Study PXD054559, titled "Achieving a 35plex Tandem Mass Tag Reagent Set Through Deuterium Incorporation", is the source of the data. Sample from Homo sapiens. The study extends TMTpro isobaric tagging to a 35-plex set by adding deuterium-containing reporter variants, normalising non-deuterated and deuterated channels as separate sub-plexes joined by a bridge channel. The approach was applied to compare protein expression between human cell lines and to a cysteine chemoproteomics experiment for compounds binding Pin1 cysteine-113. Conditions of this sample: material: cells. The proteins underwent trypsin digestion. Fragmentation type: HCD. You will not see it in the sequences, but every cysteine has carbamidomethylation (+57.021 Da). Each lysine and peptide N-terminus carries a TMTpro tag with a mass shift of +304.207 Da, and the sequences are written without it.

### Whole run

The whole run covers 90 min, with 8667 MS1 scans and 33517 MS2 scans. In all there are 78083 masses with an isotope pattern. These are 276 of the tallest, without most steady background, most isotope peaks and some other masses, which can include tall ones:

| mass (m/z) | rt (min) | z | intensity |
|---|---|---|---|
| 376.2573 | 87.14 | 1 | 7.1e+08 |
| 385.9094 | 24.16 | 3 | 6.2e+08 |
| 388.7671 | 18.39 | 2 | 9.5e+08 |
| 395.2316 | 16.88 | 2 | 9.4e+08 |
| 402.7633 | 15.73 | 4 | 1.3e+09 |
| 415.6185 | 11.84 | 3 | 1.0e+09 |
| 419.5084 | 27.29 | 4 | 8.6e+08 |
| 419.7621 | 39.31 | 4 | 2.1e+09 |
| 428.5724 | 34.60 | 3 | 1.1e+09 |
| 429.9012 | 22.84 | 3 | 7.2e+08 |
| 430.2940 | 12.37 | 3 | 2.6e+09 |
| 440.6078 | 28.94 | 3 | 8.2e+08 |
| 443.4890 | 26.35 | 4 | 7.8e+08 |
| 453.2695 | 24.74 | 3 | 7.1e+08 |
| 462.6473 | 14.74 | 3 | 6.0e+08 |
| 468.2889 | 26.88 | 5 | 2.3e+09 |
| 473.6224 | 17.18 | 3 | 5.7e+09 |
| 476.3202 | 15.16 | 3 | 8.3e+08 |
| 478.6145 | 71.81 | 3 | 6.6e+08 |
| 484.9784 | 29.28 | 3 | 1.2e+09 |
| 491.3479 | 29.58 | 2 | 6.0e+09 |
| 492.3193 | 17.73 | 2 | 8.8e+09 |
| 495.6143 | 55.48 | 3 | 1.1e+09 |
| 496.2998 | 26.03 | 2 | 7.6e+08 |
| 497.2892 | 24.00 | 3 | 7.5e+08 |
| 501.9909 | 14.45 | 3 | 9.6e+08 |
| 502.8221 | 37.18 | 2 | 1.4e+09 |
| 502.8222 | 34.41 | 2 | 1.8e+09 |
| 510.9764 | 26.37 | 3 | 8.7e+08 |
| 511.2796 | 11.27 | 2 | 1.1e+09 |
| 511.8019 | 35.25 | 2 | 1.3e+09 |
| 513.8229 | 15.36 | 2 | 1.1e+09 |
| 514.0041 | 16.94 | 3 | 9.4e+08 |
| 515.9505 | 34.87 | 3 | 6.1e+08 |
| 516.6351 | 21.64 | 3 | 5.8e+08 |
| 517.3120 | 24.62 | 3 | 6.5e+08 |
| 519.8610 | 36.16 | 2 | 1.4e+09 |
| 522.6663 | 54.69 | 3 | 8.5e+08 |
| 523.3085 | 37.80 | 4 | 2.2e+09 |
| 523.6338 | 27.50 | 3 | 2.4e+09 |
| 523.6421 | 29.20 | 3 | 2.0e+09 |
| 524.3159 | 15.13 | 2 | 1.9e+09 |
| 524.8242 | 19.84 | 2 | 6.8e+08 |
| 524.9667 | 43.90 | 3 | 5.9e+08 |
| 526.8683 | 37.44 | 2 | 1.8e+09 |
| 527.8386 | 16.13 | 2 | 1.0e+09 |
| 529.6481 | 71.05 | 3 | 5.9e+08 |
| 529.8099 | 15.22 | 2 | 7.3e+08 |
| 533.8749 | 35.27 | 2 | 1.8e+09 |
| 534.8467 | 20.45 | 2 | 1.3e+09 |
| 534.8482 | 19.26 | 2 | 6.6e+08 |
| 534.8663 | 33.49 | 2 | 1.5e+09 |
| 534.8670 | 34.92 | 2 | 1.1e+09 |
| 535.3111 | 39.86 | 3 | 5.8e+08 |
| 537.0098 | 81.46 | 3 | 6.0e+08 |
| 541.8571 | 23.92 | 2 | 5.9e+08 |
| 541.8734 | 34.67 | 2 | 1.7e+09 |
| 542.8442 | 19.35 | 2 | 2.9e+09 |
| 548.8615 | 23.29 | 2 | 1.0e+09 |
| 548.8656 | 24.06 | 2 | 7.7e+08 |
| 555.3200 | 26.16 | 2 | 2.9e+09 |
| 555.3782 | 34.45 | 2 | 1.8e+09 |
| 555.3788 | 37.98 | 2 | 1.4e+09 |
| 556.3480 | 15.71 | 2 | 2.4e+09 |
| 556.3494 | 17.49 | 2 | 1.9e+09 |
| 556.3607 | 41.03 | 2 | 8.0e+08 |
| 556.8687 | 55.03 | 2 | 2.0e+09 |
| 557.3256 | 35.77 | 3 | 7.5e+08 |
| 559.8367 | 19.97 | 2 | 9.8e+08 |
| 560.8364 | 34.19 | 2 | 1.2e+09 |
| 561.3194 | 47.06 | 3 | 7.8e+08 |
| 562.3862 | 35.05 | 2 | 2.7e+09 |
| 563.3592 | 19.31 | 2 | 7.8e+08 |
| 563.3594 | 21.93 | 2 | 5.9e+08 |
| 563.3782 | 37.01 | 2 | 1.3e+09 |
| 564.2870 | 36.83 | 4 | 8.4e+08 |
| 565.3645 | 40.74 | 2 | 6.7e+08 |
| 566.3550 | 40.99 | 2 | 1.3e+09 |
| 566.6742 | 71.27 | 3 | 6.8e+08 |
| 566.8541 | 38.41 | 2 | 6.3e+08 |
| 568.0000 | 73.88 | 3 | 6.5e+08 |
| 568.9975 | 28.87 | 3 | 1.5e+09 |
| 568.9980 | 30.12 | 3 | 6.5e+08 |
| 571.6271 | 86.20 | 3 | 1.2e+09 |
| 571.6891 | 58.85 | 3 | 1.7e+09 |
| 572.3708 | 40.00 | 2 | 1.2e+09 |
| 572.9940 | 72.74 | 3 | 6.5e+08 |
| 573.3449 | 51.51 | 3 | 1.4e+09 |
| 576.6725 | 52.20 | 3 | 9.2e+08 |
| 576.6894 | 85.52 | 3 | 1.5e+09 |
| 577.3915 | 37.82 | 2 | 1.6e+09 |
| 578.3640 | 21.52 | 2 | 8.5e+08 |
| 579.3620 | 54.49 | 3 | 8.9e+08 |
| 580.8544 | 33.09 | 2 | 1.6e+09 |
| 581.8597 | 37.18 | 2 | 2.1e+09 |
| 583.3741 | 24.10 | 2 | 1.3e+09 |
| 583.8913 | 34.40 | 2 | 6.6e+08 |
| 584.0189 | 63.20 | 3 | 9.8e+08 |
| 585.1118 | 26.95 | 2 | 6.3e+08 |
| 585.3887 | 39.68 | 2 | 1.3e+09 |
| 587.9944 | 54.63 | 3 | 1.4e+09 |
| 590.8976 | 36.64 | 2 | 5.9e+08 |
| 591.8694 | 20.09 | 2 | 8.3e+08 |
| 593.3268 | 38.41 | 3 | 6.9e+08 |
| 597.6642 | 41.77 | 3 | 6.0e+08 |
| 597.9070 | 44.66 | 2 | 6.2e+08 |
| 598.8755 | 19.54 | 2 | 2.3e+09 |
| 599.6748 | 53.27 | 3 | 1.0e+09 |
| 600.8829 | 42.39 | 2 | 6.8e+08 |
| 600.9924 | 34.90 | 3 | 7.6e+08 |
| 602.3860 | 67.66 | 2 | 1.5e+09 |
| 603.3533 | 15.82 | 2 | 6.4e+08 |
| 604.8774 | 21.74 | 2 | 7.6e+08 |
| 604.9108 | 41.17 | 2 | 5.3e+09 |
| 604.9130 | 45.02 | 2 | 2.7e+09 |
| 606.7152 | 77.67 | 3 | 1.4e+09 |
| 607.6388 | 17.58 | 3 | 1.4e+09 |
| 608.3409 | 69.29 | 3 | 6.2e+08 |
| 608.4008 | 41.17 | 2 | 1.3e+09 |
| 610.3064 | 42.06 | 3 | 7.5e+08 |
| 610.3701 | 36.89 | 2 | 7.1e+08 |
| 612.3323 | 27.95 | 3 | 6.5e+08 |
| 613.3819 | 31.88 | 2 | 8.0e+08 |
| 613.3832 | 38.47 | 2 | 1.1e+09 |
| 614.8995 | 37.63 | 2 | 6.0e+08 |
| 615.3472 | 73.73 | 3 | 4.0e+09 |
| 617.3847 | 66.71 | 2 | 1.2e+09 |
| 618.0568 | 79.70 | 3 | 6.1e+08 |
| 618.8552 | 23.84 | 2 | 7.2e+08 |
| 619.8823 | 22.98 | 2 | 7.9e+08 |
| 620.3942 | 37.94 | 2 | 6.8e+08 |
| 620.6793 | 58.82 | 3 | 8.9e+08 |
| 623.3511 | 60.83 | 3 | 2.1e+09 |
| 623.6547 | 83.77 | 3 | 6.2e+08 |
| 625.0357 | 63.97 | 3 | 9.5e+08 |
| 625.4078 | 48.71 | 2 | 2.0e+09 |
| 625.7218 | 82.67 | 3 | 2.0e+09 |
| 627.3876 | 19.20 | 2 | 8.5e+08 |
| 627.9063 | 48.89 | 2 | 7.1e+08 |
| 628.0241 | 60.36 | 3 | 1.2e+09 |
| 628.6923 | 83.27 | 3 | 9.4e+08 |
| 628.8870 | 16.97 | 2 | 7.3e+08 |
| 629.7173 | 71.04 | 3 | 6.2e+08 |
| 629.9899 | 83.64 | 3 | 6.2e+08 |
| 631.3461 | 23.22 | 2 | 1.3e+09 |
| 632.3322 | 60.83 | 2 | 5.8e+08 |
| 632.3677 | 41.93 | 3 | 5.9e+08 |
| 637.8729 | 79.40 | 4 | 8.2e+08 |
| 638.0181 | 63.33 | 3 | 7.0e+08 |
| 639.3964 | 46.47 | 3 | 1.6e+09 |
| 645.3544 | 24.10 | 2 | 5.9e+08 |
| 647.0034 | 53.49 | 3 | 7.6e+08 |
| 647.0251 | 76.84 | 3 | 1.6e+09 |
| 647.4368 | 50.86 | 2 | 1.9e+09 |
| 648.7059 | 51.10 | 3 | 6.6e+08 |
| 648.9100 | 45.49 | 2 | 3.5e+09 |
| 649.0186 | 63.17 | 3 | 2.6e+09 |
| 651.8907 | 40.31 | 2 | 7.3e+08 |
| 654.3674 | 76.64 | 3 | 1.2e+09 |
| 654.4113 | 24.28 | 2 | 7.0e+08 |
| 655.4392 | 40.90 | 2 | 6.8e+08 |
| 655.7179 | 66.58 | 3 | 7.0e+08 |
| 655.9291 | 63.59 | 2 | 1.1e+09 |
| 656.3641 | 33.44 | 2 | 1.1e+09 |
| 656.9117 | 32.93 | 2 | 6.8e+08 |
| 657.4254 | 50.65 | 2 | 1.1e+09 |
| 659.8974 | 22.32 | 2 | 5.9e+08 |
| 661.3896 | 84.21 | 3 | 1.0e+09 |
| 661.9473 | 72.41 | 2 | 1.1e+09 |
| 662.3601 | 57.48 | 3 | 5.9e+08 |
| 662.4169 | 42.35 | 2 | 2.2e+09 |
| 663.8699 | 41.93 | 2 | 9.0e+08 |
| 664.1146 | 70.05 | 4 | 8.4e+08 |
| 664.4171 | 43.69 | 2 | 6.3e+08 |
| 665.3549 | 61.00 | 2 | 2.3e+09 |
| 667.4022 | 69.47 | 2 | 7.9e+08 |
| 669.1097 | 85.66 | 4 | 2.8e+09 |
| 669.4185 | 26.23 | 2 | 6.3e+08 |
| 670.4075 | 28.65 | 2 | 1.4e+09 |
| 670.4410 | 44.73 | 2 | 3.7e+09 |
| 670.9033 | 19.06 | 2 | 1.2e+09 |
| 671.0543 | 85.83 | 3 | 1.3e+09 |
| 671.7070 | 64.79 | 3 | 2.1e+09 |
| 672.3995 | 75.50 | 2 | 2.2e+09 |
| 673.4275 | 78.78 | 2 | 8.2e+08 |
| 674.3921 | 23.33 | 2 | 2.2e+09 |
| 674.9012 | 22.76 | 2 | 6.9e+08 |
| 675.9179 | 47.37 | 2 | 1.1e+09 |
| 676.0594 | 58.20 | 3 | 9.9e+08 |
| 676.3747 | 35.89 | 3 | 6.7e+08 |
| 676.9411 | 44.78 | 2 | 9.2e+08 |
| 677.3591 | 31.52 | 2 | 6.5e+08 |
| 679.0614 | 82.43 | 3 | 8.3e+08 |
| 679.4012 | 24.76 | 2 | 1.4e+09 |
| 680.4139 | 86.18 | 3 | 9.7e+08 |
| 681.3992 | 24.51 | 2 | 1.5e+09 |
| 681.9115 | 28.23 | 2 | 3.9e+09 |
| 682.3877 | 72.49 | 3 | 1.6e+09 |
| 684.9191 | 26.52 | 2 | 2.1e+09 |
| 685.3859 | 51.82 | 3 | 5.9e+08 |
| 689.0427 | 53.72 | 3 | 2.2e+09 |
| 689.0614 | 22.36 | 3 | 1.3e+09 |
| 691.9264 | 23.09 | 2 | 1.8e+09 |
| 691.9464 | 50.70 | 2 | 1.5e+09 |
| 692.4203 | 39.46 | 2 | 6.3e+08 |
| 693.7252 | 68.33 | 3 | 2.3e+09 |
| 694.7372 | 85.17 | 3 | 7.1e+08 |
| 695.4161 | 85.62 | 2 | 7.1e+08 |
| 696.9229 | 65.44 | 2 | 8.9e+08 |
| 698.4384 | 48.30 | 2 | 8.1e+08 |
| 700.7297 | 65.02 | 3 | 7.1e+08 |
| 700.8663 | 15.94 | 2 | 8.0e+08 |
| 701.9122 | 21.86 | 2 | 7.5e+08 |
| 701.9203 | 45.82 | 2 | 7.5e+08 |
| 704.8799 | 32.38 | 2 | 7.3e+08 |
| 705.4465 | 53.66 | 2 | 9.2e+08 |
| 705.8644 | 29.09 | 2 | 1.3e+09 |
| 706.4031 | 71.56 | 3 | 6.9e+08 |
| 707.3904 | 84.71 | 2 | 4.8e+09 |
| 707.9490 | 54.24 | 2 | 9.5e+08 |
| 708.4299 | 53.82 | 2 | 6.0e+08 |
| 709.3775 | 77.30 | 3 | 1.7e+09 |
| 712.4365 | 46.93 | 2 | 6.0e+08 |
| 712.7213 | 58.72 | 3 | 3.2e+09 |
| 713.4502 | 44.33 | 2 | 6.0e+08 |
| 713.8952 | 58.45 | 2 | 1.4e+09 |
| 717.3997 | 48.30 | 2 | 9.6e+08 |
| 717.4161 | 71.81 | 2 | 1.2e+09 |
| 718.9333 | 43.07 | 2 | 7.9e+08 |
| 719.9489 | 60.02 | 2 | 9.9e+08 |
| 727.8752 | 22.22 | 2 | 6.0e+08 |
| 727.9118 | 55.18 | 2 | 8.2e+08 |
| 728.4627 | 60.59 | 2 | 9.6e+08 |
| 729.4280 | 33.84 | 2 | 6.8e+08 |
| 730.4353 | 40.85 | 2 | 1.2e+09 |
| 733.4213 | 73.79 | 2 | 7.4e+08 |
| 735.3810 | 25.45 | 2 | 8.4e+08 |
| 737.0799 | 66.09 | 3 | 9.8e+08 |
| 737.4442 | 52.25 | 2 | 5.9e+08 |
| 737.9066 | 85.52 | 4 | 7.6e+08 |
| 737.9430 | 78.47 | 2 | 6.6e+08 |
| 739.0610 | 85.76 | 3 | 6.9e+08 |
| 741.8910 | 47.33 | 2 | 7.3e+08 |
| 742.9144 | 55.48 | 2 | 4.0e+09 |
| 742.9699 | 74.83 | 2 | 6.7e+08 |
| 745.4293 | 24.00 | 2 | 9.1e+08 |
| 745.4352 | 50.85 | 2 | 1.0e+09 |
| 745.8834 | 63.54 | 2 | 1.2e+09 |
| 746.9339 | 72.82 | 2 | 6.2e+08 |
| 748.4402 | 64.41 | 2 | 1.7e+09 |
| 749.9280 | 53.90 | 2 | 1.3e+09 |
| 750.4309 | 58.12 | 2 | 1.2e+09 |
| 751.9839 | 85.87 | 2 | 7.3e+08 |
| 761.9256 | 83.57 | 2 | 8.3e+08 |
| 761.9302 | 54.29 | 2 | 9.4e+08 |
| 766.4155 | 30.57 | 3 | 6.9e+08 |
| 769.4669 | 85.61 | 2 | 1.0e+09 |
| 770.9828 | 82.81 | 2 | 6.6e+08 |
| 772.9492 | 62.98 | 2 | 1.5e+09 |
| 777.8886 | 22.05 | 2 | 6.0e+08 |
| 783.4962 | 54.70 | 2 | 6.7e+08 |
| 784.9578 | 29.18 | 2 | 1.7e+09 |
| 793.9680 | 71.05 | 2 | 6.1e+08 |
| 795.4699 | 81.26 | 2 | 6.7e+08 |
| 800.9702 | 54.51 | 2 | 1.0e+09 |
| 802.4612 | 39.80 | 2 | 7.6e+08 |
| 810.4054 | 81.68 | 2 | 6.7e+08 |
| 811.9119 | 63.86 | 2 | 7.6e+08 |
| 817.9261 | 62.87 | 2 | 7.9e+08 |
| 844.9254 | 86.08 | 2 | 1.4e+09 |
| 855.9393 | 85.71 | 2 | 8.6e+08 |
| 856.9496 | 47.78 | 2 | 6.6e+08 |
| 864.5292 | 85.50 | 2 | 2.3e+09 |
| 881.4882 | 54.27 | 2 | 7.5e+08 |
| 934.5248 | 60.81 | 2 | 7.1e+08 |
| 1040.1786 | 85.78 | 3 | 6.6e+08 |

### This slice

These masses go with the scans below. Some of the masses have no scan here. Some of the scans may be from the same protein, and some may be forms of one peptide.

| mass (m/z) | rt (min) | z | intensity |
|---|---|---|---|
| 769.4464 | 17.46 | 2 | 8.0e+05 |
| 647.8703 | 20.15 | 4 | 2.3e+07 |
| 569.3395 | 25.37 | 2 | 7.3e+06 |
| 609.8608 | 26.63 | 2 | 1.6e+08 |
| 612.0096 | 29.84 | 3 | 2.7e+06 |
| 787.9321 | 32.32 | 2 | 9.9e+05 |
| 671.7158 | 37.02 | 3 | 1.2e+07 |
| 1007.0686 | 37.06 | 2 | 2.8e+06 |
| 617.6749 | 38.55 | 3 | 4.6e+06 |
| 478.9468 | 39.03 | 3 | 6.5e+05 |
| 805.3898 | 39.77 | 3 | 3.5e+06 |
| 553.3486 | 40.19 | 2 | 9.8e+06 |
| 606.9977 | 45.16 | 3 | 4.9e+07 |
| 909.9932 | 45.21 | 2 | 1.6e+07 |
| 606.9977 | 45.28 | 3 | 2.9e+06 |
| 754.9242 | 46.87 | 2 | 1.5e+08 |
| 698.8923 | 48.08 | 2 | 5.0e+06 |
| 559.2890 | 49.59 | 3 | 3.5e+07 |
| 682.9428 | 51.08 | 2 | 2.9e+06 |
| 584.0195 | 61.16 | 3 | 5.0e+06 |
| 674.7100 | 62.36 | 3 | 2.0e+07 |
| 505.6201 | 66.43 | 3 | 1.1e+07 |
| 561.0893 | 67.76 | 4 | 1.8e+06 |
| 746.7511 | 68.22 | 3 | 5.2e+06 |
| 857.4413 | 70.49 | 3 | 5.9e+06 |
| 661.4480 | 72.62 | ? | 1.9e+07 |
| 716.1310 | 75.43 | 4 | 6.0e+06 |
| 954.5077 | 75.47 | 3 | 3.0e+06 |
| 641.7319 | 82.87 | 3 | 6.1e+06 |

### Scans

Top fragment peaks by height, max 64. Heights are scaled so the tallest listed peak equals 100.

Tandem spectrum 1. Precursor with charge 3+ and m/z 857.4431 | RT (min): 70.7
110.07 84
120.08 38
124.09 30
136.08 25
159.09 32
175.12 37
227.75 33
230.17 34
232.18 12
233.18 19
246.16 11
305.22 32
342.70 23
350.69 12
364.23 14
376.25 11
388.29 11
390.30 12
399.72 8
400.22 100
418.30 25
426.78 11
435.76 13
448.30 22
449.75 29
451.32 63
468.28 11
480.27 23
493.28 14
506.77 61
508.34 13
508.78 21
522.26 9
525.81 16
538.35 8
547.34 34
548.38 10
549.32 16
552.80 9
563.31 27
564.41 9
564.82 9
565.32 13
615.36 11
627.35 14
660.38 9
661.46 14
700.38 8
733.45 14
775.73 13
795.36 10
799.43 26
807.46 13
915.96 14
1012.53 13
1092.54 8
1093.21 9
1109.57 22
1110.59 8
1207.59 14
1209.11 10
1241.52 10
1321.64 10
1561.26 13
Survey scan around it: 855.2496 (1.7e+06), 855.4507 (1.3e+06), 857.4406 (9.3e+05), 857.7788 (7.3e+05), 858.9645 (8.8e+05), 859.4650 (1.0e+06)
Top hit: no reliable match

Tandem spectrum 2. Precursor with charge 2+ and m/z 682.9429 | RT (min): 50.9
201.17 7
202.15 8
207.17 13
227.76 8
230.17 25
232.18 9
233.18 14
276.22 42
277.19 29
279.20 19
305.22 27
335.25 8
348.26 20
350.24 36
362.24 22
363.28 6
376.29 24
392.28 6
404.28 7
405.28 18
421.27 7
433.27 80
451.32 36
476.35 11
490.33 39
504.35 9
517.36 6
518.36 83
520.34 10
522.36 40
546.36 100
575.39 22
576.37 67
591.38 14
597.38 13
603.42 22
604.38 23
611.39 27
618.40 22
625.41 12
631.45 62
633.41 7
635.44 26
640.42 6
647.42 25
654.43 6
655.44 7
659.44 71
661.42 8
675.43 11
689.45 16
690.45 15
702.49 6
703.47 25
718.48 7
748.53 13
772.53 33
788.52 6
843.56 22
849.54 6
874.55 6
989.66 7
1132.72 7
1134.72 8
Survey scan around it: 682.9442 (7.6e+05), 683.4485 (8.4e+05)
Top hit: unknown

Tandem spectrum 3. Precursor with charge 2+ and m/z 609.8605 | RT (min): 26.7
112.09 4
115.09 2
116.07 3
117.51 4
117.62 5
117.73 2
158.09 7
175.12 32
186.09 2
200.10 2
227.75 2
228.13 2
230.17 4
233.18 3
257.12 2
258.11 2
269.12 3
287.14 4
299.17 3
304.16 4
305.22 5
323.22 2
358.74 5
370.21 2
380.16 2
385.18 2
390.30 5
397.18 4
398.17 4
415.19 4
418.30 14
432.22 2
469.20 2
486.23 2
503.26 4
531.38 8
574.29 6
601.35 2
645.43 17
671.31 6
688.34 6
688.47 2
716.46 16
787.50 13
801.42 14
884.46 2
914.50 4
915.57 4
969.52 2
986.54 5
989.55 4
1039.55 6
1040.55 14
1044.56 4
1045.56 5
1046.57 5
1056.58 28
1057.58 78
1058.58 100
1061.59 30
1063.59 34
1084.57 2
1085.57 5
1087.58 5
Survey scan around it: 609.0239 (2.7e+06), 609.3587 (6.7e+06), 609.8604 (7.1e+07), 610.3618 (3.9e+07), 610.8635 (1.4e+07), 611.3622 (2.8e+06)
Top hit: LLNAAQER (prob. 99%)
Protein: DNA repair protein XRCC4 (XRCC4, Q13426)
Interpreted peaks: y1 at 175.12, b3 at 645.43, b4 at 716.46, b1 at 418.30, y7 at 801.42, b5 at 787.50, b2 at 531.38, y1-NH3 at 158.09, y5 at 574.29, y6 at 688.34, y6-NH3 at 671.31, a1 at 390.30, whole tag at 305.22, y3-NH3 at 415.19, y4 at 503.26, R-NH3 immonium at 112.09, y2 at 304.16, y2-NH3 at 287.14, internal-LNA at 299.17, a4 at 688.47, prec-NH3^2 at 601.35, y3 at 432.22, y4-NH3 at 486.23, internal-NAA at 257.12, internal-LNAA at 370.21, internal-NAAQ at 385.18

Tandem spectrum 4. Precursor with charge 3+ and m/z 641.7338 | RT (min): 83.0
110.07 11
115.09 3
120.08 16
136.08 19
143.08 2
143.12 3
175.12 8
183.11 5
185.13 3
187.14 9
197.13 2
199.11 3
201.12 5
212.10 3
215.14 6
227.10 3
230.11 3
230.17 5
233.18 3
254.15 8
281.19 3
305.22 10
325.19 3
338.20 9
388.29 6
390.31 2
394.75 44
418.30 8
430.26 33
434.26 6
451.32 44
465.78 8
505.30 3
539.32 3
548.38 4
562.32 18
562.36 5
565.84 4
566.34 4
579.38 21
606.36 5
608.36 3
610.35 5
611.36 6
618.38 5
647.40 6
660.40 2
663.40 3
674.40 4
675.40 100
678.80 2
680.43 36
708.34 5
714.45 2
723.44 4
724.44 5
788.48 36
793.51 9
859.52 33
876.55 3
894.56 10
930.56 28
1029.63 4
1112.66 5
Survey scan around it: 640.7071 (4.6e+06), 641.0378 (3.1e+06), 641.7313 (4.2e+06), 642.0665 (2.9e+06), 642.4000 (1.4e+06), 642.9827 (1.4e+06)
Top hit: EAGLLAAVTLTQK (prob. 99%)
Protein: WD repeat-containing protein 81 (WDR81, Q562E7)
Interpreted peaks: b4 at 675.40, y1 at 451.32, b5 at 788.48, y3 at 680.43, b6 at 859.52, b7 at 930.56, y2 at 579.38, b3 at 562.32, y5 at 894.56, whole tag at 305.22, internal-TL-CO at 187.14, y4 at 793.51, a4 at 647.40, b1 at 434.26, internal-TL at 215.14, internal-VT-H2O at 183.11, y2-NH3 at 562.36, internal-VT at 201.12, b9-H2O at 1112.66, b8 at 1029.63, y5-H2O at 876.55, b2 at 505.30, internal-LA at 185.13, internal-TQ-H2O at 212.10, internal-TQ at 230.11, internal-AA-CO at 115.09, y3-NH3 at 663.40, internal-AA at 143.08, internal-TL-H2O at 197.13

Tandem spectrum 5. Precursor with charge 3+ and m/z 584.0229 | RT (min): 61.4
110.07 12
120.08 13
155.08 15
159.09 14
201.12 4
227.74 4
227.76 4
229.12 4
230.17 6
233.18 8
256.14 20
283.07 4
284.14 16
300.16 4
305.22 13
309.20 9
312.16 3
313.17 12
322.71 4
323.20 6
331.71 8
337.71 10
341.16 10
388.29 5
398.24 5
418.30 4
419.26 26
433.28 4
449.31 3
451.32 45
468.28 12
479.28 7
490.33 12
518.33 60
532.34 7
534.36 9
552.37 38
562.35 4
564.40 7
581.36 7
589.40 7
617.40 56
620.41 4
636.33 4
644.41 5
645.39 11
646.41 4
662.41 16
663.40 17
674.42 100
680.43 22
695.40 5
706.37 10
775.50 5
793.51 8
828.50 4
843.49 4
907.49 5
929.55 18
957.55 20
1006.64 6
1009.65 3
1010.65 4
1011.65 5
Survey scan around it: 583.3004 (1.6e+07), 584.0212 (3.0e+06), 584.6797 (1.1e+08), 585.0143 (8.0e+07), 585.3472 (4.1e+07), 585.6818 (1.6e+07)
Top hit: NVVGPWIQTK (prob. 99%)
Protein: Alpha-actinin-4 (ACTN4, O43707)
Interpreted peaks: b4 at 674.42, b2 at 518.33, b3 at 617.40, y1 at 451.32, y2 at 552.37, b1 at 419.26, y3 at 680.43, b6 at 957.55, internal-PW-CO at 256.14, a6 at 929.55, y3-NH3 at 663.40, y3-H2O at 662.41, internal-PW at 284.14, internal-GP at 155.08, W immonium at 159.09, whole tag at 305.22, a2 at 490.33, internal-GPW at 341.16, y2-H2O at 534.36, y3-H2O^2 at 331.71, y4 at 793.51, a3 at 589.40, y4-H2O at 775.50

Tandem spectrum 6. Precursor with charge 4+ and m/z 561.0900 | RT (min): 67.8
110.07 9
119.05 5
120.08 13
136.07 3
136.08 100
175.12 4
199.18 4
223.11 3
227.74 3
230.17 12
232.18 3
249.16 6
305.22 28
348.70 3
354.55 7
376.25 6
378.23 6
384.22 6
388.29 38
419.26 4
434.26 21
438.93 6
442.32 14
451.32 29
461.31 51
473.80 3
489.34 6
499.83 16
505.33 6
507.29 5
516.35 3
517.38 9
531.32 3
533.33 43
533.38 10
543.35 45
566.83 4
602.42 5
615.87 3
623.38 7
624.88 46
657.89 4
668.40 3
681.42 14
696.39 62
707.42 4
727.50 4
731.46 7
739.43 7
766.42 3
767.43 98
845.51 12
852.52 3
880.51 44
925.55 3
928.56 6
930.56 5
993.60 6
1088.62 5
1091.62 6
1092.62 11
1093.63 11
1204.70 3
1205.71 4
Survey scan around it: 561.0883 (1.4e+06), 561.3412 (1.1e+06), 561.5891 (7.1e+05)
Top hit: EVYALLYSDKK (prob. 99%)
Protein: DNA methyltransferase 1-associated protein 1 (DMAP1, Q9NPF5)
Interpreted peaks: Y immonium at 136.08, b4 at 767.43, b3 at 696.39, y5^2 at 624.88, y4^2 at 543.35, b5 at 880.51, b2 at 533.33, y1 at 451.32, whole tag at 305.22, b1 at 434.26, y3^2 at 499.83, y6^2 at 681.42, y2^2 at 442.32, a4 at 739.43, b6 at 993.60, a2 at 505.33, a3 at 668.40, y5-H2O^2 at 615.87, a5 at 852.52

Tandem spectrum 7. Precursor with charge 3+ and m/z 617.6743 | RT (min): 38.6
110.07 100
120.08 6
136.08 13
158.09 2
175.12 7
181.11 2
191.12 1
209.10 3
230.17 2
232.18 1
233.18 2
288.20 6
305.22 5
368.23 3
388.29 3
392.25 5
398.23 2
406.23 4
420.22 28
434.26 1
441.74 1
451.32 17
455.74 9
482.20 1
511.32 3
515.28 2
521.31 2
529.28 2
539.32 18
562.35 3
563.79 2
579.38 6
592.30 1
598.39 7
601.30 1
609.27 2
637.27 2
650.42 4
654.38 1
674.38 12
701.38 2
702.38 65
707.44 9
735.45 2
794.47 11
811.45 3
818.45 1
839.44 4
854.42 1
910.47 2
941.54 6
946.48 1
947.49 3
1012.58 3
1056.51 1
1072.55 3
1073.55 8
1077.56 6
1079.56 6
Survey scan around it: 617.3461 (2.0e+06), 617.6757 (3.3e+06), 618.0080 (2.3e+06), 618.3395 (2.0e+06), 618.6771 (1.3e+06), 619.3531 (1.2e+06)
Top hit: SFYHAFSGAQK (prob. 99%)
Protein: Alpha-actinin-4 (ACTN4, O43707) (or a close relative)
Interpreted peaks: H immonium at 110.07, b3 at 702.38, b4^2 at 420.22, b2 at 539.32, y1 at 451.32, Y immonium at 136.08, a3 at 674.38, y5 at 794.47, b5^2 at 455.74, y4 at 707.44, y6 at 941.54, F immonium at 120.08, y2 at 579.38, whole tag at 305.22, b1 at 392.25, b4 at 839.44, y3 at 650.42, internal-HA at 209.10, y7 at 1012.58, y2-NH3 at 562.35, a4 at 811.45, a2 at 511.32, b7-H2O^2 at 563.79, b5 at 910.47, b2-H2O at 521.31, internal-HA-CO at 181.11, b6^2 at 529.28, b8^2 at 601.30, b8-H2O^2 at 592.30

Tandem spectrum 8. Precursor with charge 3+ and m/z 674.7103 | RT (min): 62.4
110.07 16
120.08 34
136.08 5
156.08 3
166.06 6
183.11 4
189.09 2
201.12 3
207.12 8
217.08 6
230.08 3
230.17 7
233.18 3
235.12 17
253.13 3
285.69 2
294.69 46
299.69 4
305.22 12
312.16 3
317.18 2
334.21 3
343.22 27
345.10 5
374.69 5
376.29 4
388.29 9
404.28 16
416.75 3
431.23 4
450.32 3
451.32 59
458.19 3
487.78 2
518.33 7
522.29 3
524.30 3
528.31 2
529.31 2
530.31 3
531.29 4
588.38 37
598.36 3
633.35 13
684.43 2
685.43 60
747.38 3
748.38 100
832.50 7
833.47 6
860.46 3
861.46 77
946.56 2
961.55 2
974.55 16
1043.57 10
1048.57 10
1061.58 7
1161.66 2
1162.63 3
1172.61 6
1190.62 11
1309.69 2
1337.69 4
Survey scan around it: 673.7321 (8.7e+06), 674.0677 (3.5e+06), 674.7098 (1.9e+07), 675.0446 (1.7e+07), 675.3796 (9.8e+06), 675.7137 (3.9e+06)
Top hit: VNDDLISEFPHK (prob. 99%)
Protein: Disks large homolog 3 (DLG3, Q92796)
Interpreted peaks: b4 at 748.38, b5 at 861.46, y3 at 685.43, y1 at 451.32, y2^2 at 294.69, y2 at 588.38, F immonium at 120.08, y3^2 at 343.22, internal-PH at 235.12, b1 at 404.28, b6 at 974.55, H immonium at 110.07, b3 at 633.35, whole tag at 305.22, b8 at 1190.62, y6 at 1048.57, b7-H2O at 1043.57, internal-PH-CO at 207.12, y4 at 832.50, b7 at 1061.58, b2 at 518.33, internal-SE at 217.08, a5 at 833.47, b8-H2O at 1172.61, internal-NDD at 345.10, b9 at 1337.69, a1 at 376.29, internal-IS-H2O at 183.11, internal-NDDL at 458.19, internal-IS at 201.12, a8 at 1162.63, y4^2 at 416.75, internal-ND at 230.08, y5 at 961.55, a9 at 1309.69, internal-SE-CO at 189.09, a6 at 946.56, y7 at 1161.66

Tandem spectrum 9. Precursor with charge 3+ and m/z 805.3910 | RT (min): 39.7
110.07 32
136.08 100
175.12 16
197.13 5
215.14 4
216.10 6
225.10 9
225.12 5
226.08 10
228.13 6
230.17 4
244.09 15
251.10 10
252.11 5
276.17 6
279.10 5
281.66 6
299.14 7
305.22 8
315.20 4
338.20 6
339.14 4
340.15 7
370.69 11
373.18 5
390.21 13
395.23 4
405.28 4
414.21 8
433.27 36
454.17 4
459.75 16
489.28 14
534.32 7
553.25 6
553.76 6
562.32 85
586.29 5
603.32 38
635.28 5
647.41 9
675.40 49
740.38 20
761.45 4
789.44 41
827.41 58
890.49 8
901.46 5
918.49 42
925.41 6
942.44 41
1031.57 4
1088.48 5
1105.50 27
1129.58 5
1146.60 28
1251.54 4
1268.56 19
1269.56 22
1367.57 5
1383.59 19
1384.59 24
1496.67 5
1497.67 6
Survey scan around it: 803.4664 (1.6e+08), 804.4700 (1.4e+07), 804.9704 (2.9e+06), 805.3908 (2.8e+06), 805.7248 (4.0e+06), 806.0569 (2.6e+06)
Top hit: QELNELDYYDSHNVNTR (prob. 99%)
Protein: Alpha-actinin-4 (ACTN4, O43707)
Interpreted peaks: Y immonium at 136.08, b2 at 562.32, y7 at 827.41, b3 at 675.40, b5 at 918.49, b4 at 789.44, y8 at 942.44, y5 at 603.32, b1 at 433.27, H immonium at 110.07, b7 at 1146.60, y9 at 1105.50, y11 13C at 1384.59, y10 13C at 1269.56, y6 at 740.38, y10 at 1268.56, y11 at 1383.59, y1 at 175.12, internal-NE at 244.09, y4 at 489.28, y3 at 390.21, y6^2 at 370.69, internal-DY-CO at 251.10, internal-NE-H2O at 226.08, internal-SH at 225.10, a3 at 647.41, y7^2 at 414.21, a5 at 890.49, whole tag at 305.22, a2 at 534.32, y12 13C at 1497.67, y2 at 276.17, y8-NH3 at 925.41, internal-LN at 228.13, internal-NT at 216.10, b7-NH3 at 1129.58, y3-NH3 at 373.18, internal-DY at 279.10, y5-NH3 at 586.29, y12 at 1496.67, internal-HN at 252.11, b5-NH3 at 901.46, y9-NH3 at 1088.48, a4 at 761.45, y10-NH3 at 1251.54, b6 at 1031.57, internal-DSHN at 454.17, a1 at 405.28, internal-SHN at 339.14

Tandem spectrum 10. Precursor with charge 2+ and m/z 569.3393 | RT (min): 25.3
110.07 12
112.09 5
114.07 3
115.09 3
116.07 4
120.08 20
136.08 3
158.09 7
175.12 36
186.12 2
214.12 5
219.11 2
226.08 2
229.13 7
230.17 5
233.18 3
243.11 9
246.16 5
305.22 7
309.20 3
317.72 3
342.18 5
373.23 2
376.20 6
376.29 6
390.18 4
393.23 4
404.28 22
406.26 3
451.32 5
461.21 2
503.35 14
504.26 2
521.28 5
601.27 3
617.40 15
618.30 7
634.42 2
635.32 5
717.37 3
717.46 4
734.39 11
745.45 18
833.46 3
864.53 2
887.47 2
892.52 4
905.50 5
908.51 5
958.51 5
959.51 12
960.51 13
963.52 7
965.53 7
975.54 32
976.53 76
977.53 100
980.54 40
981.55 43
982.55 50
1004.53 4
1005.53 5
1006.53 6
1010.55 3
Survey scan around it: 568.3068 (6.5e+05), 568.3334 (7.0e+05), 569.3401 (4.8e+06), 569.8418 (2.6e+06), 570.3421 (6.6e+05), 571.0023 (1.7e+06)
Top hit: VVNQFAR (prob. 99%)
Protein: Mitochondrial intermediate peptidase (MIPEP, Q99797)
Interpreted peaks: y1 at 175.12, b1 at 404.28, F immonium at 120.08, b4 at 745.45, b3 at 617.40, b2 at 503.35, y6 at 734.39, y1-NH3 at 158.09, whole tag at 305.22, y2-NH3 at 229.13, y5-NH3 at 618.30, a1 at 376.29, y3-NH3 at 376.20, y2 at 246.16, internal-VNQ at 342.18, y5 at 635.32, y4 at 521.28, R-NH3 immonium at 112.09, b5 at 892.52, internal-NQF at 390.18, a4 at 717.46, y3 at 393.23, y6-NH3 at 717.37, y4-NH3 at 504.26, a5 at 864.53, internal-NQFA at 461.21

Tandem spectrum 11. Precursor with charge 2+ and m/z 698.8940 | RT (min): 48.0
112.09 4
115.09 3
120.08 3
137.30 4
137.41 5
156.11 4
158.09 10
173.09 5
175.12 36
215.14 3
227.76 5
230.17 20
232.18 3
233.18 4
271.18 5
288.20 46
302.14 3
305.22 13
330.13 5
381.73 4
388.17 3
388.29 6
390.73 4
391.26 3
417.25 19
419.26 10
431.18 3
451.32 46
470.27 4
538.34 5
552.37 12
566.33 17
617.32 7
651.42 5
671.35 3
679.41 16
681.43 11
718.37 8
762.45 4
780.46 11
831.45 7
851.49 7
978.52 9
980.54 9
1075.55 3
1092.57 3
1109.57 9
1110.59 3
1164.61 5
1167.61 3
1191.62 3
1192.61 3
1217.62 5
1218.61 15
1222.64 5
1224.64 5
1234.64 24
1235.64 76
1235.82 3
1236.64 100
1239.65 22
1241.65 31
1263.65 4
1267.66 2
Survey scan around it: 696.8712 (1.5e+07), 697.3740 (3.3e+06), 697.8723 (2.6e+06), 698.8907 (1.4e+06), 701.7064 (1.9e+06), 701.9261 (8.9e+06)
Top hit: NFITAEELR (prob. 99%)
Protein: Alpha-actinin-4 (ACTN4, O43707)
Interpreted peaks: y2 at 288.20, y1 at 175.12, y3 at 417.25, b2 at 566.33, b3 at 679.41, whole tag at 305.22, b4 at 780.46, y1-NH3 at 158.09, b1 at 419.26, b6 at 980.54, y8 at 978.52, b7 at 1109.57, y6 at 718.37, y7 at 831.45, y5 at 617.32, b5 at 851.49, y2-NH3 at 271.18, a2 at 538.34, internal-AEE at 330.13, a3 at 651.42, b4-H2O at 762.45, R-NH3 immonium at 112.09, internal-TAEE at 431.18, a1 at 391.26, F immonium at 120.08, internal-TAE at 302.14

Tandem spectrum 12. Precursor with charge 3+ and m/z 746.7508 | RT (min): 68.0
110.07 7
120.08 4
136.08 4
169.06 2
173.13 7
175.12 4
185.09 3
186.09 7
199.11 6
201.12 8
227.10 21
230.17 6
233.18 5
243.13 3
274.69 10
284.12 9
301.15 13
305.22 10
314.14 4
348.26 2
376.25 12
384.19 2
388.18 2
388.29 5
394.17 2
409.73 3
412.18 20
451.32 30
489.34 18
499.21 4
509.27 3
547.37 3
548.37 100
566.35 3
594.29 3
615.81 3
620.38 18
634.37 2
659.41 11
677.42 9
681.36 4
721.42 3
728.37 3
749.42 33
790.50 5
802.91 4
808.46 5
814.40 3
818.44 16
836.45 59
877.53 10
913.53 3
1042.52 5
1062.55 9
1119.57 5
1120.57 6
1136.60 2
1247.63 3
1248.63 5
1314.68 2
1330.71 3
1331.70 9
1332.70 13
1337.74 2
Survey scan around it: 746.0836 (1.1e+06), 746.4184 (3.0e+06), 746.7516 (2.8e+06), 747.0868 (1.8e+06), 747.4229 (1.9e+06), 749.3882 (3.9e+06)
Top hit: ALMESPEGQLSLEPK as its M+1 isotope (prob. 99%)
Protein: Mitochondrial nucleoid-associated protein 1 (MTNAP1, Q9BSJ5)
Interpreted peaks: y2 at 548.37, b5 at 836.45, b4 at 749.42, y1 at 451.32, internal-PE at 227.10, internal-PEGQ at 412.18, b2 at 489.34, b3 at 620.38, b5-H2O at 818.44, b1 at 376.25, y3-H2O at 659.41, y2^2 at 274.69, whole tag at 305.22, y5 at 877.53, y3 at 677.42, b7 at 1062.55, internal-PEG at 284.12, internal-LS at 201.12, internal-GQ at 186.09, internal-LS-CO at 173.13, b8 13C at 1120.57, internal-PE-CO at 199.11, b9 13C at 1248.63, a5 at 808.46, b8 at 1119.57, y4 at 790.50, internal-ESP at 314.14, a4 at 721.42, internal-SP at 185.09, b9 at 1247.63, internal-LE at 243.13, a1 at 348.26

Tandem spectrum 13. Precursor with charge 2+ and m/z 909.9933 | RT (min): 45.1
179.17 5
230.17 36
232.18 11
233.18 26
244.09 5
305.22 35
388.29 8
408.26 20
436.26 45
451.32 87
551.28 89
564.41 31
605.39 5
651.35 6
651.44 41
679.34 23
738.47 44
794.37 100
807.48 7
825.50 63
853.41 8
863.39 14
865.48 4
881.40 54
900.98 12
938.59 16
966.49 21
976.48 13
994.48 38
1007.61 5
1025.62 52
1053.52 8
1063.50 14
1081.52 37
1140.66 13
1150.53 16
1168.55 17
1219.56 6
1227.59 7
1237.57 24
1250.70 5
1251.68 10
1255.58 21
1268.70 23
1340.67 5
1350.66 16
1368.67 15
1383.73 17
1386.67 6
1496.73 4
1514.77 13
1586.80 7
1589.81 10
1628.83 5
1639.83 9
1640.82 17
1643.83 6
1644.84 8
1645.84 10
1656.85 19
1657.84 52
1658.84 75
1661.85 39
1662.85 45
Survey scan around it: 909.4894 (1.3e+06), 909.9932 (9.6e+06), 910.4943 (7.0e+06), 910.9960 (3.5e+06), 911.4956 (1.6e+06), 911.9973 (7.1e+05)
Top hit: MDQDSLSSSLK (prob. 99%)
Protein: Squalene synthase (FDFT1, P37268)
Interpreted peaks: b4 at 794.37, b2 at 551.28, y1 at 451.32, y5 at 825.50, b5 at 881.40, y7 at 1025.62, b1 at 436.26, y4 at 738.47, y3 at 651.44, b6 at 994.48, b7 at 1081.52, whole tag at 305.22, y2 at 564.41, b9-H2O at 1237.57, y9 at 1268.70, b3 at 679.34, a6 at 966.49, b9 at 1255.58, a1 at 408.26, y10 at 1383.73, b8 at 1168.55, y6 at 938.59, b10-H2O at 1350.66, b8-H2O at 1150.53, b10 at 1368.67, b5-H2O at 863.39, b7-H2O at 1063.50, b6-H2O at 976.48, prec-H2O^2 at 900.98, y9-NH3 at 1251.68, a5 at 853.41, a7 at 1053.52, a9 at 1227.59, y5-H2O at 807.48, a3 at 651.35, a10 at 1340.67, internal-DQ at 244.09, y9-H2O at 1250.70, y7-H2O at 1007.61

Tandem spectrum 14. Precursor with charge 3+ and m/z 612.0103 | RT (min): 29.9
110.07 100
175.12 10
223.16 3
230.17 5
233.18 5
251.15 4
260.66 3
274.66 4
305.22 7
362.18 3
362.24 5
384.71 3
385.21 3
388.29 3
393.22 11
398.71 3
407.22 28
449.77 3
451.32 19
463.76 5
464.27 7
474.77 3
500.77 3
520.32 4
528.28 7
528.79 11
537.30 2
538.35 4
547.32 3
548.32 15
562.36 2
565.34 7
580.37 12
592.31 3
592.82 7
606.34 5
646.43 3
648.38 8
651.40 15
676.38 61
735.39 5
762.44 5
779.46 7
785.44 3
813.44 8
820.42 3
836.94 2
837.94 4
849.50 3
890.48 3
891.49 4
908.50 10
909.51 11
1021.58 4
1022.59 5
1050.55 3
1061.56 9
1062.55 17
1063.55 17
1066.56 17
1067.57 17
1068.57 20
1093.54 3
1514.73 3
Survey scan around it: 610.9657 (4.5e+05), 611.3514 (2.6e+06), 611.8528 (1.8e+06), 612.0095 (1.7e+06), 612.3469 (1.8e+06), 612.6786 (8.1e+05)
Top hit: GWQHLEQAEK (prob. 99%)
Protein: Alpha-actinin-4 (ACTN4, O43707)
Interpreted peaks: H immonium at 110.07, b3 at 676.38, b4^2 at 407.22, y1 at 451.32, b2 at 548.32, y3 at 651.40, y2 at 580.37, y5 13C at 909.51, y5 at 908.50, a3 at 648.38, b4 at 813.44, y4 at 779.46, whole tag at 305.22, b6^2 at 528.28, b1 at 362.24, prec-NH3^3 at 606.34, b5^2 at 463.76, y4-NH3 at 762.44, y6 13C at 1022.59, a2 at 520.32, internal-HL at 251.15, y6 at 1021.58, internal-HL-CO at 223.16, b7^2 at 592.31, a4 at 785.44, b4-NH3^2 at 398.71, y2-H2O at 562.36

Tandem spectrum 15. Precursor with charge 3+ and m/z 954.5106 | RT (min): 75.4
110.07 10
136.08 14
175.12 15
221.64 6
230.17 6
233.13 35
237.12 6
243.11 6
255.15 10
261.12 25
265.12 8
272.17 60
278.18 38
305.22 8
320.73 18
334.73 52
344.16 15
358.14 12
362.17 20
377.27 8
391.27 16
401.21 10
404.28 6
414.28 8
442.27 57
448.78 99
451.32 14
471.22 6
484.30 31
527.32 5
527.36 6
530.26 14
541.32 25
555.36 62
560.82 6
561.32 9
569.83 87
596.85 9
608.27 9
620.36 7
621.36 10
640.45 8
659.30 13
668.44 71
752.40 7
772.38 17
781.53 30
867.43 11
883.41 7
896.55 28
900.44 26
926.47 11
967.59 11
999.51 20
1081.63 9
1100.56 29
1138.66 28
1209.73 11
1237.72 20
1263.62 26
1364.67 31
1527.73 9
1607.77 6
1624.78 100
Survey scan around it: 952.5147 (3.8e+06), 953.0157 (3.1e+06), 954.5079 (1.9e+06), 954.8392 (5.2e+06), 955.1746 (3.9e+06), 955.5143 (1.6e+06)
Top hit: HLLIDANGVPYTYTVQLEEEPR (prob. 99%)
Protein: Zinc finger protein 580 (ZNF580, Q9UK33)
Interpreted peaks: y13 at 1624.78, b5^2 at 448.78, b8^2 at 569.83, b3 at 668.44, b2 at 555.36, y2 at 272.17, b1 at 442.27, b3^2 at 334.73, b2^2 at 278.18, internal-PY-CO at 233.13, b6^2 at 484.30, y11 at 1364.67, b4 at 781.53, y9 at 1100.56, b8 at 1138.66, b5 at 896.55, y7 at 900.44, y10 at 1263.62, b7^2 at 541.32, internal-PY at 261.12, b9 at 1237.72, y8 at 999.51, internal-PYT at 362.17, y6 at 772.38, b4^2 at 391.27, y1 at 175.12, internal-PYT-H2O at 344.16, Y immonium at 136.08, y4 at 530.26, y5 at 659.30, internal-DANG at 358.14, a9 at 1209.73, b6 at 967.59, H immonium at 110.07, y3 at 401.21, y2-NH3 at 255.15, y12 at 1527.73, b8-NH3^2 at 561.32, b7 at 1081.63, a1 at 414.28, internal-YT at 265.12, whole tag at 305.22, a3 at 640.45, y7-NH3 at 883.41, internal-YT-CO at 237.12, b8-H2O^2 at 560.82, a2 at 527.36, b1^2 at 221.64, y13-NH3 at 1607.77, internal-ANG at 243.11

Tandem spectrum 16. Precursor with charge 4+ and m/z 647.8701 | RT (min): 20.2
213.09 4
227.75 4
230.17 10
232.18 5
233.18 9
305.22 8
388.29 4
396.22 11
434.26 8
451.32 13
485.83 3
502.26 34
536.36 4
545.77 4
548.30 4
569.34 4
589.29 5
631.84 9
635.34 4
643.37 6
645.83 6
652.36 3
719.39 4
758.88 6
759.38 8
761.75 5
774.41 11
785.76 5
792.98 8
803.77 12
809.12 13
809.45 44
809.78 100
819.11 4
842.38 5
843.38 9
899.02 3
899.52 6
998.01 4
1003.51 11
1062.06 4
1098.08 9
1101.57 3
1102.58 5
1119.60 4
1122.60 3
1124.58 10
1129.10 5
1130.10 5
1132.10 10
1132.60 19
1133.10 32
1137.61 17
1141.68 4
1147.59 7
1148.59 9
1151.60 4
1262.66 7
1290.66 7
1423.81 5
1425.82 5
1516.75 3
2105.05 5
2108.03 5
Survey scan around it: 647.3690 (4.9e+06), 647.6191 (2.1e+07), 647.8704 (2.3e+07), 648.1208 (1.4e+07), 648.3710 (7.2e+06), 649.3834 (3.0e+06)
Top hit: ENSRPDSSLPETSKK as its M+1 isotope (prob. 99%)
Protein: DNA repair protein XRCC4 (XRCC4, Q13426)
Interpreted peaks: b6^2 at 502.26, y1 at 451.32, b4^2 at 396.22, b4-NH3 at 774.41, b6 at 1003.51, whole tag at 305.22, b1 at 434.26, b11^2 13C at 759.38, y9^2 at 792.98, b9 at 1290.66, prec-NH3^4 at 643.37, b9^2 at 645.83, b11^2 at 758.88, y11^2 13C at 899.52, b8^2 at 589.29, b2 at 548.30, y4^2 at 536.36, b3 at 635.34, b7^2 at 545.77, y3^2 at 485.83, y11^2 at 899.02, b11 at 1516.75

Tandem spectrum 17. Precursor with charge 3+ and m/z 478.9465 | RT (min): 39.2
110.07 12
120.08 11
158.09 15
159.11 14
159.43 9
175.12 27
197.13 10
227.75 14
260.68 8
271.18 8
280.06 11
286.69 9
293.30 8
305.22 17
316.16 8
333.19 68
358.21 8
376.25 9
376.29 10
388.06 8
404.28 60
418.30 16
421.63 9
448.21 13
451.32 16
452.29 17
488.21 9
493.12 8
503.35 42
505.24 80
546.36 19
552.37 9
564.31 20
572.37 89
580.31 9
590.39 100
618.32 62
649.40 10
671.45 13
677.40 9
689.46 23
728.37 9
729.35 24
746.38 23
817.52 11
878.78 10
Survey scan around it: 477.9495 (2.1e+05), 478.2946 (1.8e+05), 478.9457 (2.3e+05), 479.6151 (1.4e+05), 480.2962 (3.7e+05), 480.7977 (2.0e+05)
Top hit: VVSVQLGDGTR (prob. 99%)
Protein: Zinc finger protein 687 (ZNF687, Q8N1G0)
Interpreted peaks: b3 at 590.39, b3-H2O at 572.37, y5 at 505.24, y3 at 333.19, y6 at 618.32, b1 at 404.28, b2 at 503.35, y1 at 175.12, y7-NH3 at 729.35, b4 at 689.46, y7 at 746.38, whole tag at 305.22, y1-NH3 at 158.09, b4-H2O at 671.45, y4 at 448.21, b5 at 817.52, a1 at 376.29, y5-NH3 at 488.21, y7-H2O at 728.37, y3-NH3 at 316.16

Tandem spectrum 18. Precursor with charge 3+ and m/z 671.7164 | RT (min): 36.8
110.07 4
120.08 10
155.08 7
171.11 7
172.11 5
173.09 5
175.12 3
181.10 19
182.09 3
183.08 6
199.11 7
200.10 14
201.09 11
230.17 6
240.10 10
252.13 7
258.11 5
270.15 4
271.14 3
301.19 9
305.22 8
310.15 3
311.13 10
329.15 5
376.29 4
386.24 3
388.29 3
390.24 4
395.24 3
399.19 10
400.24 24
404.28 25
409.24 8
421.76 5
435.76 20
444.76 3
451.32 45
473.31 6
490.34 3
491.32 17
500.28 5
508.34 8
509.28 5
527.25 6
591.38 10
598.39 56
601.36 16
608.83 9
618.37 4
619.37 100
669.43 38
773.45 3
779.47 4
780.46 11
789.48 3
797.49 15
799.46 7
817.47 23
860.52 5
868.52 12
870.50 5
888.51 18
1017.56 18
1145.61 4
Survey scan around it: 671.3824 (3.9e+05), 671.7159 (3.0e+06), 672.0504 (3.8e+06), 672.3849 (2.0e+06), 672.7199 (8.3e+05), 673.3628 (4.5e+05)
Top hit: VSQPTAEQAQAFK (prob. 99%)
Protein: Serine/threonine-protein kinase A-Raf (ARAF, P10398)
Interpreted peaks: b3 at 619.37, y2 at 598.39, y1 at 451.32, y3 at 669.43, b1 at 404.28, b5 at 817.47, internal-PT-H2O at 181.10, b7 at 1017.56, b6 at 888.51, b2 at 491.32, b3-H2O at 601.36, y4 at 797.49, internal-QA at 200.10, y5 at 868.52, internal-AE at 201.09, y4-NH3 at 780.46, a3 at 591.38, internal-AEQ-H2O at 311.13, F immonium at 120.08, internal-EQ-H2O at 240.10, internal-PTAE at 399.19, whole tag at 305.22, internal-TA-H2O at 155.08, b5-H2O at 799.46, internal-PT at 199.11, internal-PT-CO at 171.11, internal-PTA-H2O at 252.13, internal-AE-H2O at 183.08, b2-H2O at 473.31, internal-PTAEQ at 527.25, internal-QA-CO at 172.11, internal-EQ at 258.11, internal-AEQ at 329.15, internal-TA at 173.09, b6-H2O at 870.50, a6 at 860.52, internal-PTA at 270.15, a1 at 376.29, b8 at 1145.61, y4-H2O at 779.47, internal-AQA at 271.14, a5 at 789.48

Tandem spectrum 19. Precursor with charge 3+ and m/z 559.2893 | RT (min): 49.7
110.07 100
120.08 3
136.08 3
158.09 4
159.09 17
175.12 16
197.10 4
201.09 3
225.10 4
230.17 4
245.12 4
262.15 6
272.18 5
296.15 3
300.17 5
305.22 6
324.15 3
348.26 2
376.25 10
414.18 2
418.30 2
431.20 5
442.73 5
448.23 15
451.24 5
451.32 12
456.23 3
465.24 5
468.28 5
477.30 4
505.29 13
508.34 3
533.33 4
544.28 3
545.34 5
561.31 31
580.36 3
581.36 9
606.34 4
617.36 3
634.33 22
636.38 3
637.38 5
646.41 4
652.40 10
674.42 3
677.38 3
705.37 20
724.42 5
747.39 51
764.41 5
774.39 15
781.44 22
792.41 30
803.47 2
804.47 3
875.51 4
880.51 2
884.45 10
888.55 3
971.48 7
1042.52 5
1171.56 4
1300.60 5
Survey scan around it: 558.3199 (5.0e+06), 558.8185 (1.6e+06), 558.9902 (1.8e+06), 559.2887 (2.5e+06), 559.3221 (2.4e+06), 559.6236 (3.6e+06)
Top hit: AEEASHWLWSR (prob. 99%)
Protein: Plexin-B2 (PLXNB2, O15031)
Interpreted peaks: H immonium at 110.07, y5 at 747.39, y4 at 561.31, b5 at 792.41, b3 at 634.33, b4 at 705.37, W immonium at 159.09, y1 at 175.12, b5-H2O at 774.39, y3 at 448.23, b2 at 505.29, y6 at 884.45, b1 at 376.25, y7 at 971.48, y2 at 262.15, whole tag at 305.22, y6^2 at 442.73, y8 at 1042.52, y10 at 1300.60, b6^2 at 465.24, a5 at 764.41, y3-NH3 at 431.20, internal-WL at 300.17, internal-WL-CO at 272.18, y2-NH3 at 245.12, y1-NH3 at 158.09, y9 at 1171.56, internal-SH at 225.10, internal-SH-CO at 197.10, a2 at 477.30, a3 at 606.34, b6-H2O^2 at 456.23, internal-HW-CO at 296.15, internal-HW at 324.15, internal-EA at 201.09, a4 at 677.38, a1 at 348.26

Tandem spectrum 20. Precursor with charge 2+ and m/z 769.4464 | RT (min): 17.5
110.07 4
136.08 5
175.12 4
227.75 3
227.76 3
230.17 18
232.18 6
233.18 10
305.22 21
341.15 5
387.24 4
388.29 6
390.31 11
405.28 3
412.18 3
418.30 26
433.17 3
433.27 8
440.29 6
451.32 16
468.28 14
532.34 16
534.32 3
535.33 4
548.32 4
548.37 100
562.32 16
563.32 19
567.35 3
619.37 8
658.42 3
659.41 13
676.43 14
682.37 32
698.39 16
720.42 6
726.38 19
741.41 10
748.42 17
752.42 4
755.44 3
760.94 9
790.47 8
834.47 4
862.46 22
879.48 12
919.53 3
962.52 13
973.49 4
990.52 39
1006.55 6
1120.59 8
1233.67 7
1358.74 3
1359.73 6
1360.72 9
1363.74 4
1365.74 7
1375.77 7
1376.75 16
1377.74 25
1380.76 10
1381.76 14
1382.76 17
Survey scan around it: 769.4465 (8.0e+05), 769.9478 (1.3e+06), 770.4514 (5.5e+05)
Top hit: LNSENQPK (prob. 99%)
Protein: Transcription initiation factor TFIID subunit 3 (TAF3, Q5VWG9)
Interpreted peaks: y2 at 548.37, b6 at 990.52, b1 at 418.30, b5 at 862.46, whole tag at 305.22, b4 at 748.42, b2 at 532.34, y1 at 451.32, y3 at 676.43, a6 at 962.52, y3-NH3 at 659.41, a1 at 390.31, prec-NH3^2 at 760.94, b3 at 619.37, y4 at 790.47, y7 at 1120.59, a4 at 720.42, y6 at 1006.55, b6-NH3 at 973.49, a5 at 834.47, y3-H2O at 658.42, y5 at 919.53

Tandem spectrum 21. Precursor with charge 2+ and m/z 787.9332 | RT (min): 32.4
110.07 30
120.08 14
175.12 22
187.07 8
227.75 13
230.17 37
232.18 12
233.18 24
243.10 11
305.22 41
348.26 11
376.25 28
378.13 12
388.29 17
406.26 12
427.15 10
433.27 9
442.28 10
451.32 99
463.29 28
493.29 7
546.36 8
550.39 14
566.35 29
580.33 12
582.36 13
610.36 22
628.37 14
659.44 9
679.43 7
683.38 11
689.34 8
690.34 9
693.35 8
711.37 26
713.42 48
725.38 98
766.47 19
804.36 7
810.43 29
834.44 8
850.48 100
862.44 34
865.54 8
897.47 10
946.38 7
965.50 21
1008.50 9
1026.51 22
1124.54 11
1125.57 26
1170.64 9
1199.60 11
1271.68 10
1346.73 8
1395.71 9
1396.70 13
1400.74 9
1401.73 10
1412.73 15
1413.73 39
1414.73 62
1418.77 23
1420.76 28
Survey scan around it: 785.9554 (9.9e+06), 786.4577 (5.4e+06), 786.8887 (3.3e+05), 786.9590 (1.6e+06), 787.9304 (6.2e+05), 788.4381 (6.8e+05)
Top hit: ASFN(deam)HFDK (prob. 90%)
Protein: Alpha-actinin-4 (ACTN4, O43707)
Interpreted peaks: y4 at 850.48, y1 at 451.32, b4 at 725.38, y3 at 713.42, whole tag at 305.22, b5 at 862.44, H immonium at 110.07, y2 at 566.35, b2 at 463.29, b1 at 376.25, b3 at 610.36, y5 at 965.50, F immonium at 120.08, a3 at 582.36, a1 at 348.26, y7 at 1199.60, b7 at 1124.54

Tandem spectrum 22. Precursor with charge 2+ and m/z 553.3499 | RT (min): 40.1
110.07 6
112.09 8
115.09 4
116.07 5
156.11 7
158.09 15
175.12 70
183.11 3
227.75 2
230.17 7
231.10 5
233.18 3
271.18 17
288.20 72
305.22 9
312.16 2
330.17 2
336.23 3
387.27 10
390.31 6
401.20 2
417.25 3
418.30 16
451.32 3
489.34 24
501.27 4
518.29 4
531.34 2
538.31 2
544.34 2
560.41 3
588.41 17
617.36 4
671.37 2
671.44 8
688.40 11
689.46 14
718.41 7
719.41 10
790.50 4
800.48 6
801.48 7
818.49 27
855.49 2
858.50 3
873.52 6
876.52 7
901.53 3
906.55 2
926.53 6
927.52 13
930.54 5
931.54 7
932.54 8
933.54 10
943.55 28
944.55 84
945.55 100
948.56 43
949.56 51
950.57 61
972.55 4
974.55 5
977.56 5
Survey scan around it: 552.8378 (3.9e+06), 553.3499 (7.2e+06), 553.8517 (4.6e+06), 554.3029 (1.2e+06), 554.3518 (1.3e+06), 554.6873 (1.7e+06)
Top hit: LAVTELR (prob. 98%)
Protein: Peroxisomal ATPase PEX6 (PEX6, Q13608)
Interpreted peaks: y2 at 288.20, y1 at 175.12, b5 at 818.49, b2 at 489.34, b3 at 588.41, y2-NH3 at 271.18, b1 at 418.30, y1-NH3 at 158.09, b4 at 689.46, y6 at 688.40, whole tag at 305.22, b4-H2O at 671.44, R-NH3 immonium at 112.09, b5-H2O at 800.48, a1 at 390.31, a5 at 790.50, y4-NH3 at 501.27, y5 at 617.36, y4 at 518.29, y3 at 417.25, a3 at 560.41, internal-AVTE at 401.20, internal-VTE at 330.17, y6-NH3 at 671.37, internal-VTE-H2O at 312.16, prec-H2O^2 at 544.34

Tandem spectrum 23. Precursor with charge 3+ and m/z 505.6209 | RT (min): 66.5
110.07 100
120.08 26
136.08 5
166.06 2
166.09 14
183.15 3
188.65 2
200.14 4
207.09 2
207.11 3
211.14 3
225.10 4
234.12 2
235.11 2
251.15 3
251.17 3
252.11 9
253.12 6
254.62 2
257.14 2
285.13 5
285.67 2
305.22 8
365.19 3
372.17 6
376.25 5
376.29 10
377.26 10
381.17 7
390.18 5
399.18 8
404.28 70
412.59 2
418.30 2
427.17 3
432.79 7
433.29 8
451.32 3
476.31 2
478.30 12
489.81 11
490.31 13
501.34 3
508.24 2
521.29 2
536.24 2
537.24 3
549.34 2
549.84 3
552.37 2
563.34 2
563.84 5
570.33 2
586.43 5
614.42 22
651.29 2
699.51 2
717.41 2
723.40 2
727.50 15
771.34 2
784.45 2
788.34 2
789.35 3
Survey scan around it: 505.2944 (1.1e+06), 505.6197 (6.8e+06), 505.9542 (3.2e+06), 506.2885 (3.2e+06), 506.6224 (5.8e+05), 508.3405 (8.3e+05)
Top hit: VPLLHNFHSF (prob. 99%)
Protein: Squalene synthase (FDFT1, P37268)
Interpreted peaks: H immonium at 110.07, b1 at 404.28, F immonium at 120.08, b3 at 614.42, b4 at 727.50, y1 at 166.09, b6^2 at 489.81, a1 at 376.29, internal-HN at 252.11, internal-HNF at 399.18, whole tag at 305.22, b5^2 at 432.79, y2 at 253.12, y3-H2O at 372.17, y3 at 390.18, a3 at 586.43, internal-FH at 285.13, internal-HS at 225.10, internal-PL-CO at 183.15, b2 at 501.34, internal-LHN at 365.19, internal-LH at 251.15, y4 at 537.24, internal-PL at 211.14, y2-H2O at 235.11, y6 at 788.34, internal-HS-H2O at 207.09, b7^2 at 563.34, internal-FH-CO at 257.14, y5 at 651.29, internal-HNFH at 536.24, a4 at 699.51

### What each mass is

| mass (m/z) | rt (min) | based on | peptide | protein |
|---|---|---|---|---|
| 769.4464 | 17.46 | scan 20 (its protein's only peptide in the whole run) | LNSENQPK | TAF3 (rests on one peptide) |
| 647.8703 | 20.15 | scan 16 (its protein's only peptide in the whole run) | ENSRPDSSLPETSKK as its M+1 isotope | XRCC4 (rests on one peptide) |
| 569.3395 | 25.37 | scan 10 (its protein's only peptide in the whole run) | VVNQFAR | MIPEP (rests on one peptide) |
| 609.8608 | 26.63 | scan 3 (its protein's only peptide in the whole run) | LLNAAQER | XRCC4 (rests on one peptide) |
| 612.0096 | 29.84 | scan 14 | GWQHLEQAEK | ACTN4 |
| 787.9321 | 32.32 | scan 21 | ASFN(deam)HFDK | ACTN4 |
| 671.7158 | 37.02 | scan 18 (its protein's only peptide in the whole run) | VSQPTAEQAQAFK | ARAF (rests on one peptide) |
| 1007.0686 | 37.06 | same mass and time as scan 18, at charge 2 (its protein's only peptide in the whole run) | VSQPTAEQAQAFK | ARAF (rests on one peptide) |
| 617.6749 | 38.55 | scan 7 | SFYHAFSGAQK | ACTN4 (or a close relative) |
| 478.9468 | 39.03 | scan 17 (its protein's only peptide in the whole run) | VVSVQLGDGTR | ZNF687 (rests on one peptide) |
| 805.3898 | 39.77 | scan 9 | QELNELDYYDSHNVNTR | ACTN4 |
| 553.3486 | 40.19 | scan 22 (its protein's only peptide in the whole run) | LAVTELR | PEX6 (rests on one peptide) |
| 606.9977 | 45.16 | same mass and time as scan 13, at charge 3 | MDQDSLSSSLK | FDFT1 |
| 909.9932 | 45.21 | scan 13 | MDQDSLSSSLK | FDFT1 |
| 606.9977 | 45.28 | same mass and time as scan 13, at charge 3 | MDQDSLSSSLK | FDFT1 |
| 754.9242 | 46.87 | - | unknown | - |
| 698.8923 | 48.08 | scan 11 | NFITAEELR | ACTN4 |
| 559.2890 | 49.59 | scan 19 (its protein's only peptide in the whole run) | AEEASHWLWSR | PLXNB2 (rests on one peptide) |
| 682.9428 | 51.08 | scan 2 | unknown | - |
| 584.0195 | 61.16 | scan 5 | NVVGPWIQTK | ACTN4 |
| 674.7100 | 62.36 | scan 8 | VNDDLISEFPHK | DLG3 |
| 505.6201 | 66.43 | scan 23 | VPLLHNFHSF | FDFT1 |
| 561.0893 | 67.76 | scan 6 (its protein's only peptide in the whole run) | EVYALLYSDKK | DMAP1 (rests on one peptide) |
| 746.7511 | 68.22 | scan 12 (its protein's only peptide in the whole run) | ALMESPEGQLSLEPK as its M+1 isotope | MTNAP1 (rests on one peptide) |
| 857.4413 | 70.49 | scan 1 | unknown | - |
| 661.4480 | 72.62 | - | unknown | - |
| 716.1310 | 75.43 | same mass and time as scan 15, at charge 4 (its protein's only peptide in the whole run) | HLLIDANGVPYTYTVQLEEEPR | ZNF580 (rests on one peptide) |
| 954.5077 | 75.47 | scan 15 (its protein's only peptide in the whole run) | HLLIDANGVPYTYTVQLEEEPR | ZNF580 (rests on one peptide) |
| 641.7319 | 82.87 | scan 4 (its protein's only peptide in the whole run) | EAGLLAAVTLTQK | WDR81 (rests on one peptide) |

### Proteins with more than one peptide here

- Scans 3 and 16: 2 peptides of DNA repair protein XRCC4 (XRCC4, Q13426). These scans cover residues 198-205 and 297-311 of its 336 residues.
- Scans 5, 7, 9, 11, 14 and 21: 6 peptides of Alpha-actinin-4 (ACTN4, O43707). These scans cover residues 263-273, 386-395, 478-494, 659-668, 772-779 and 860-868 of its 911 residues. 1 of the peptides could also come from a close relative.
- Scans 13 and 23: 2 peptides of Squalene synthase (FDFT1, P37268). These scans cover residues 31-41 and 94-103 of its 417 residues.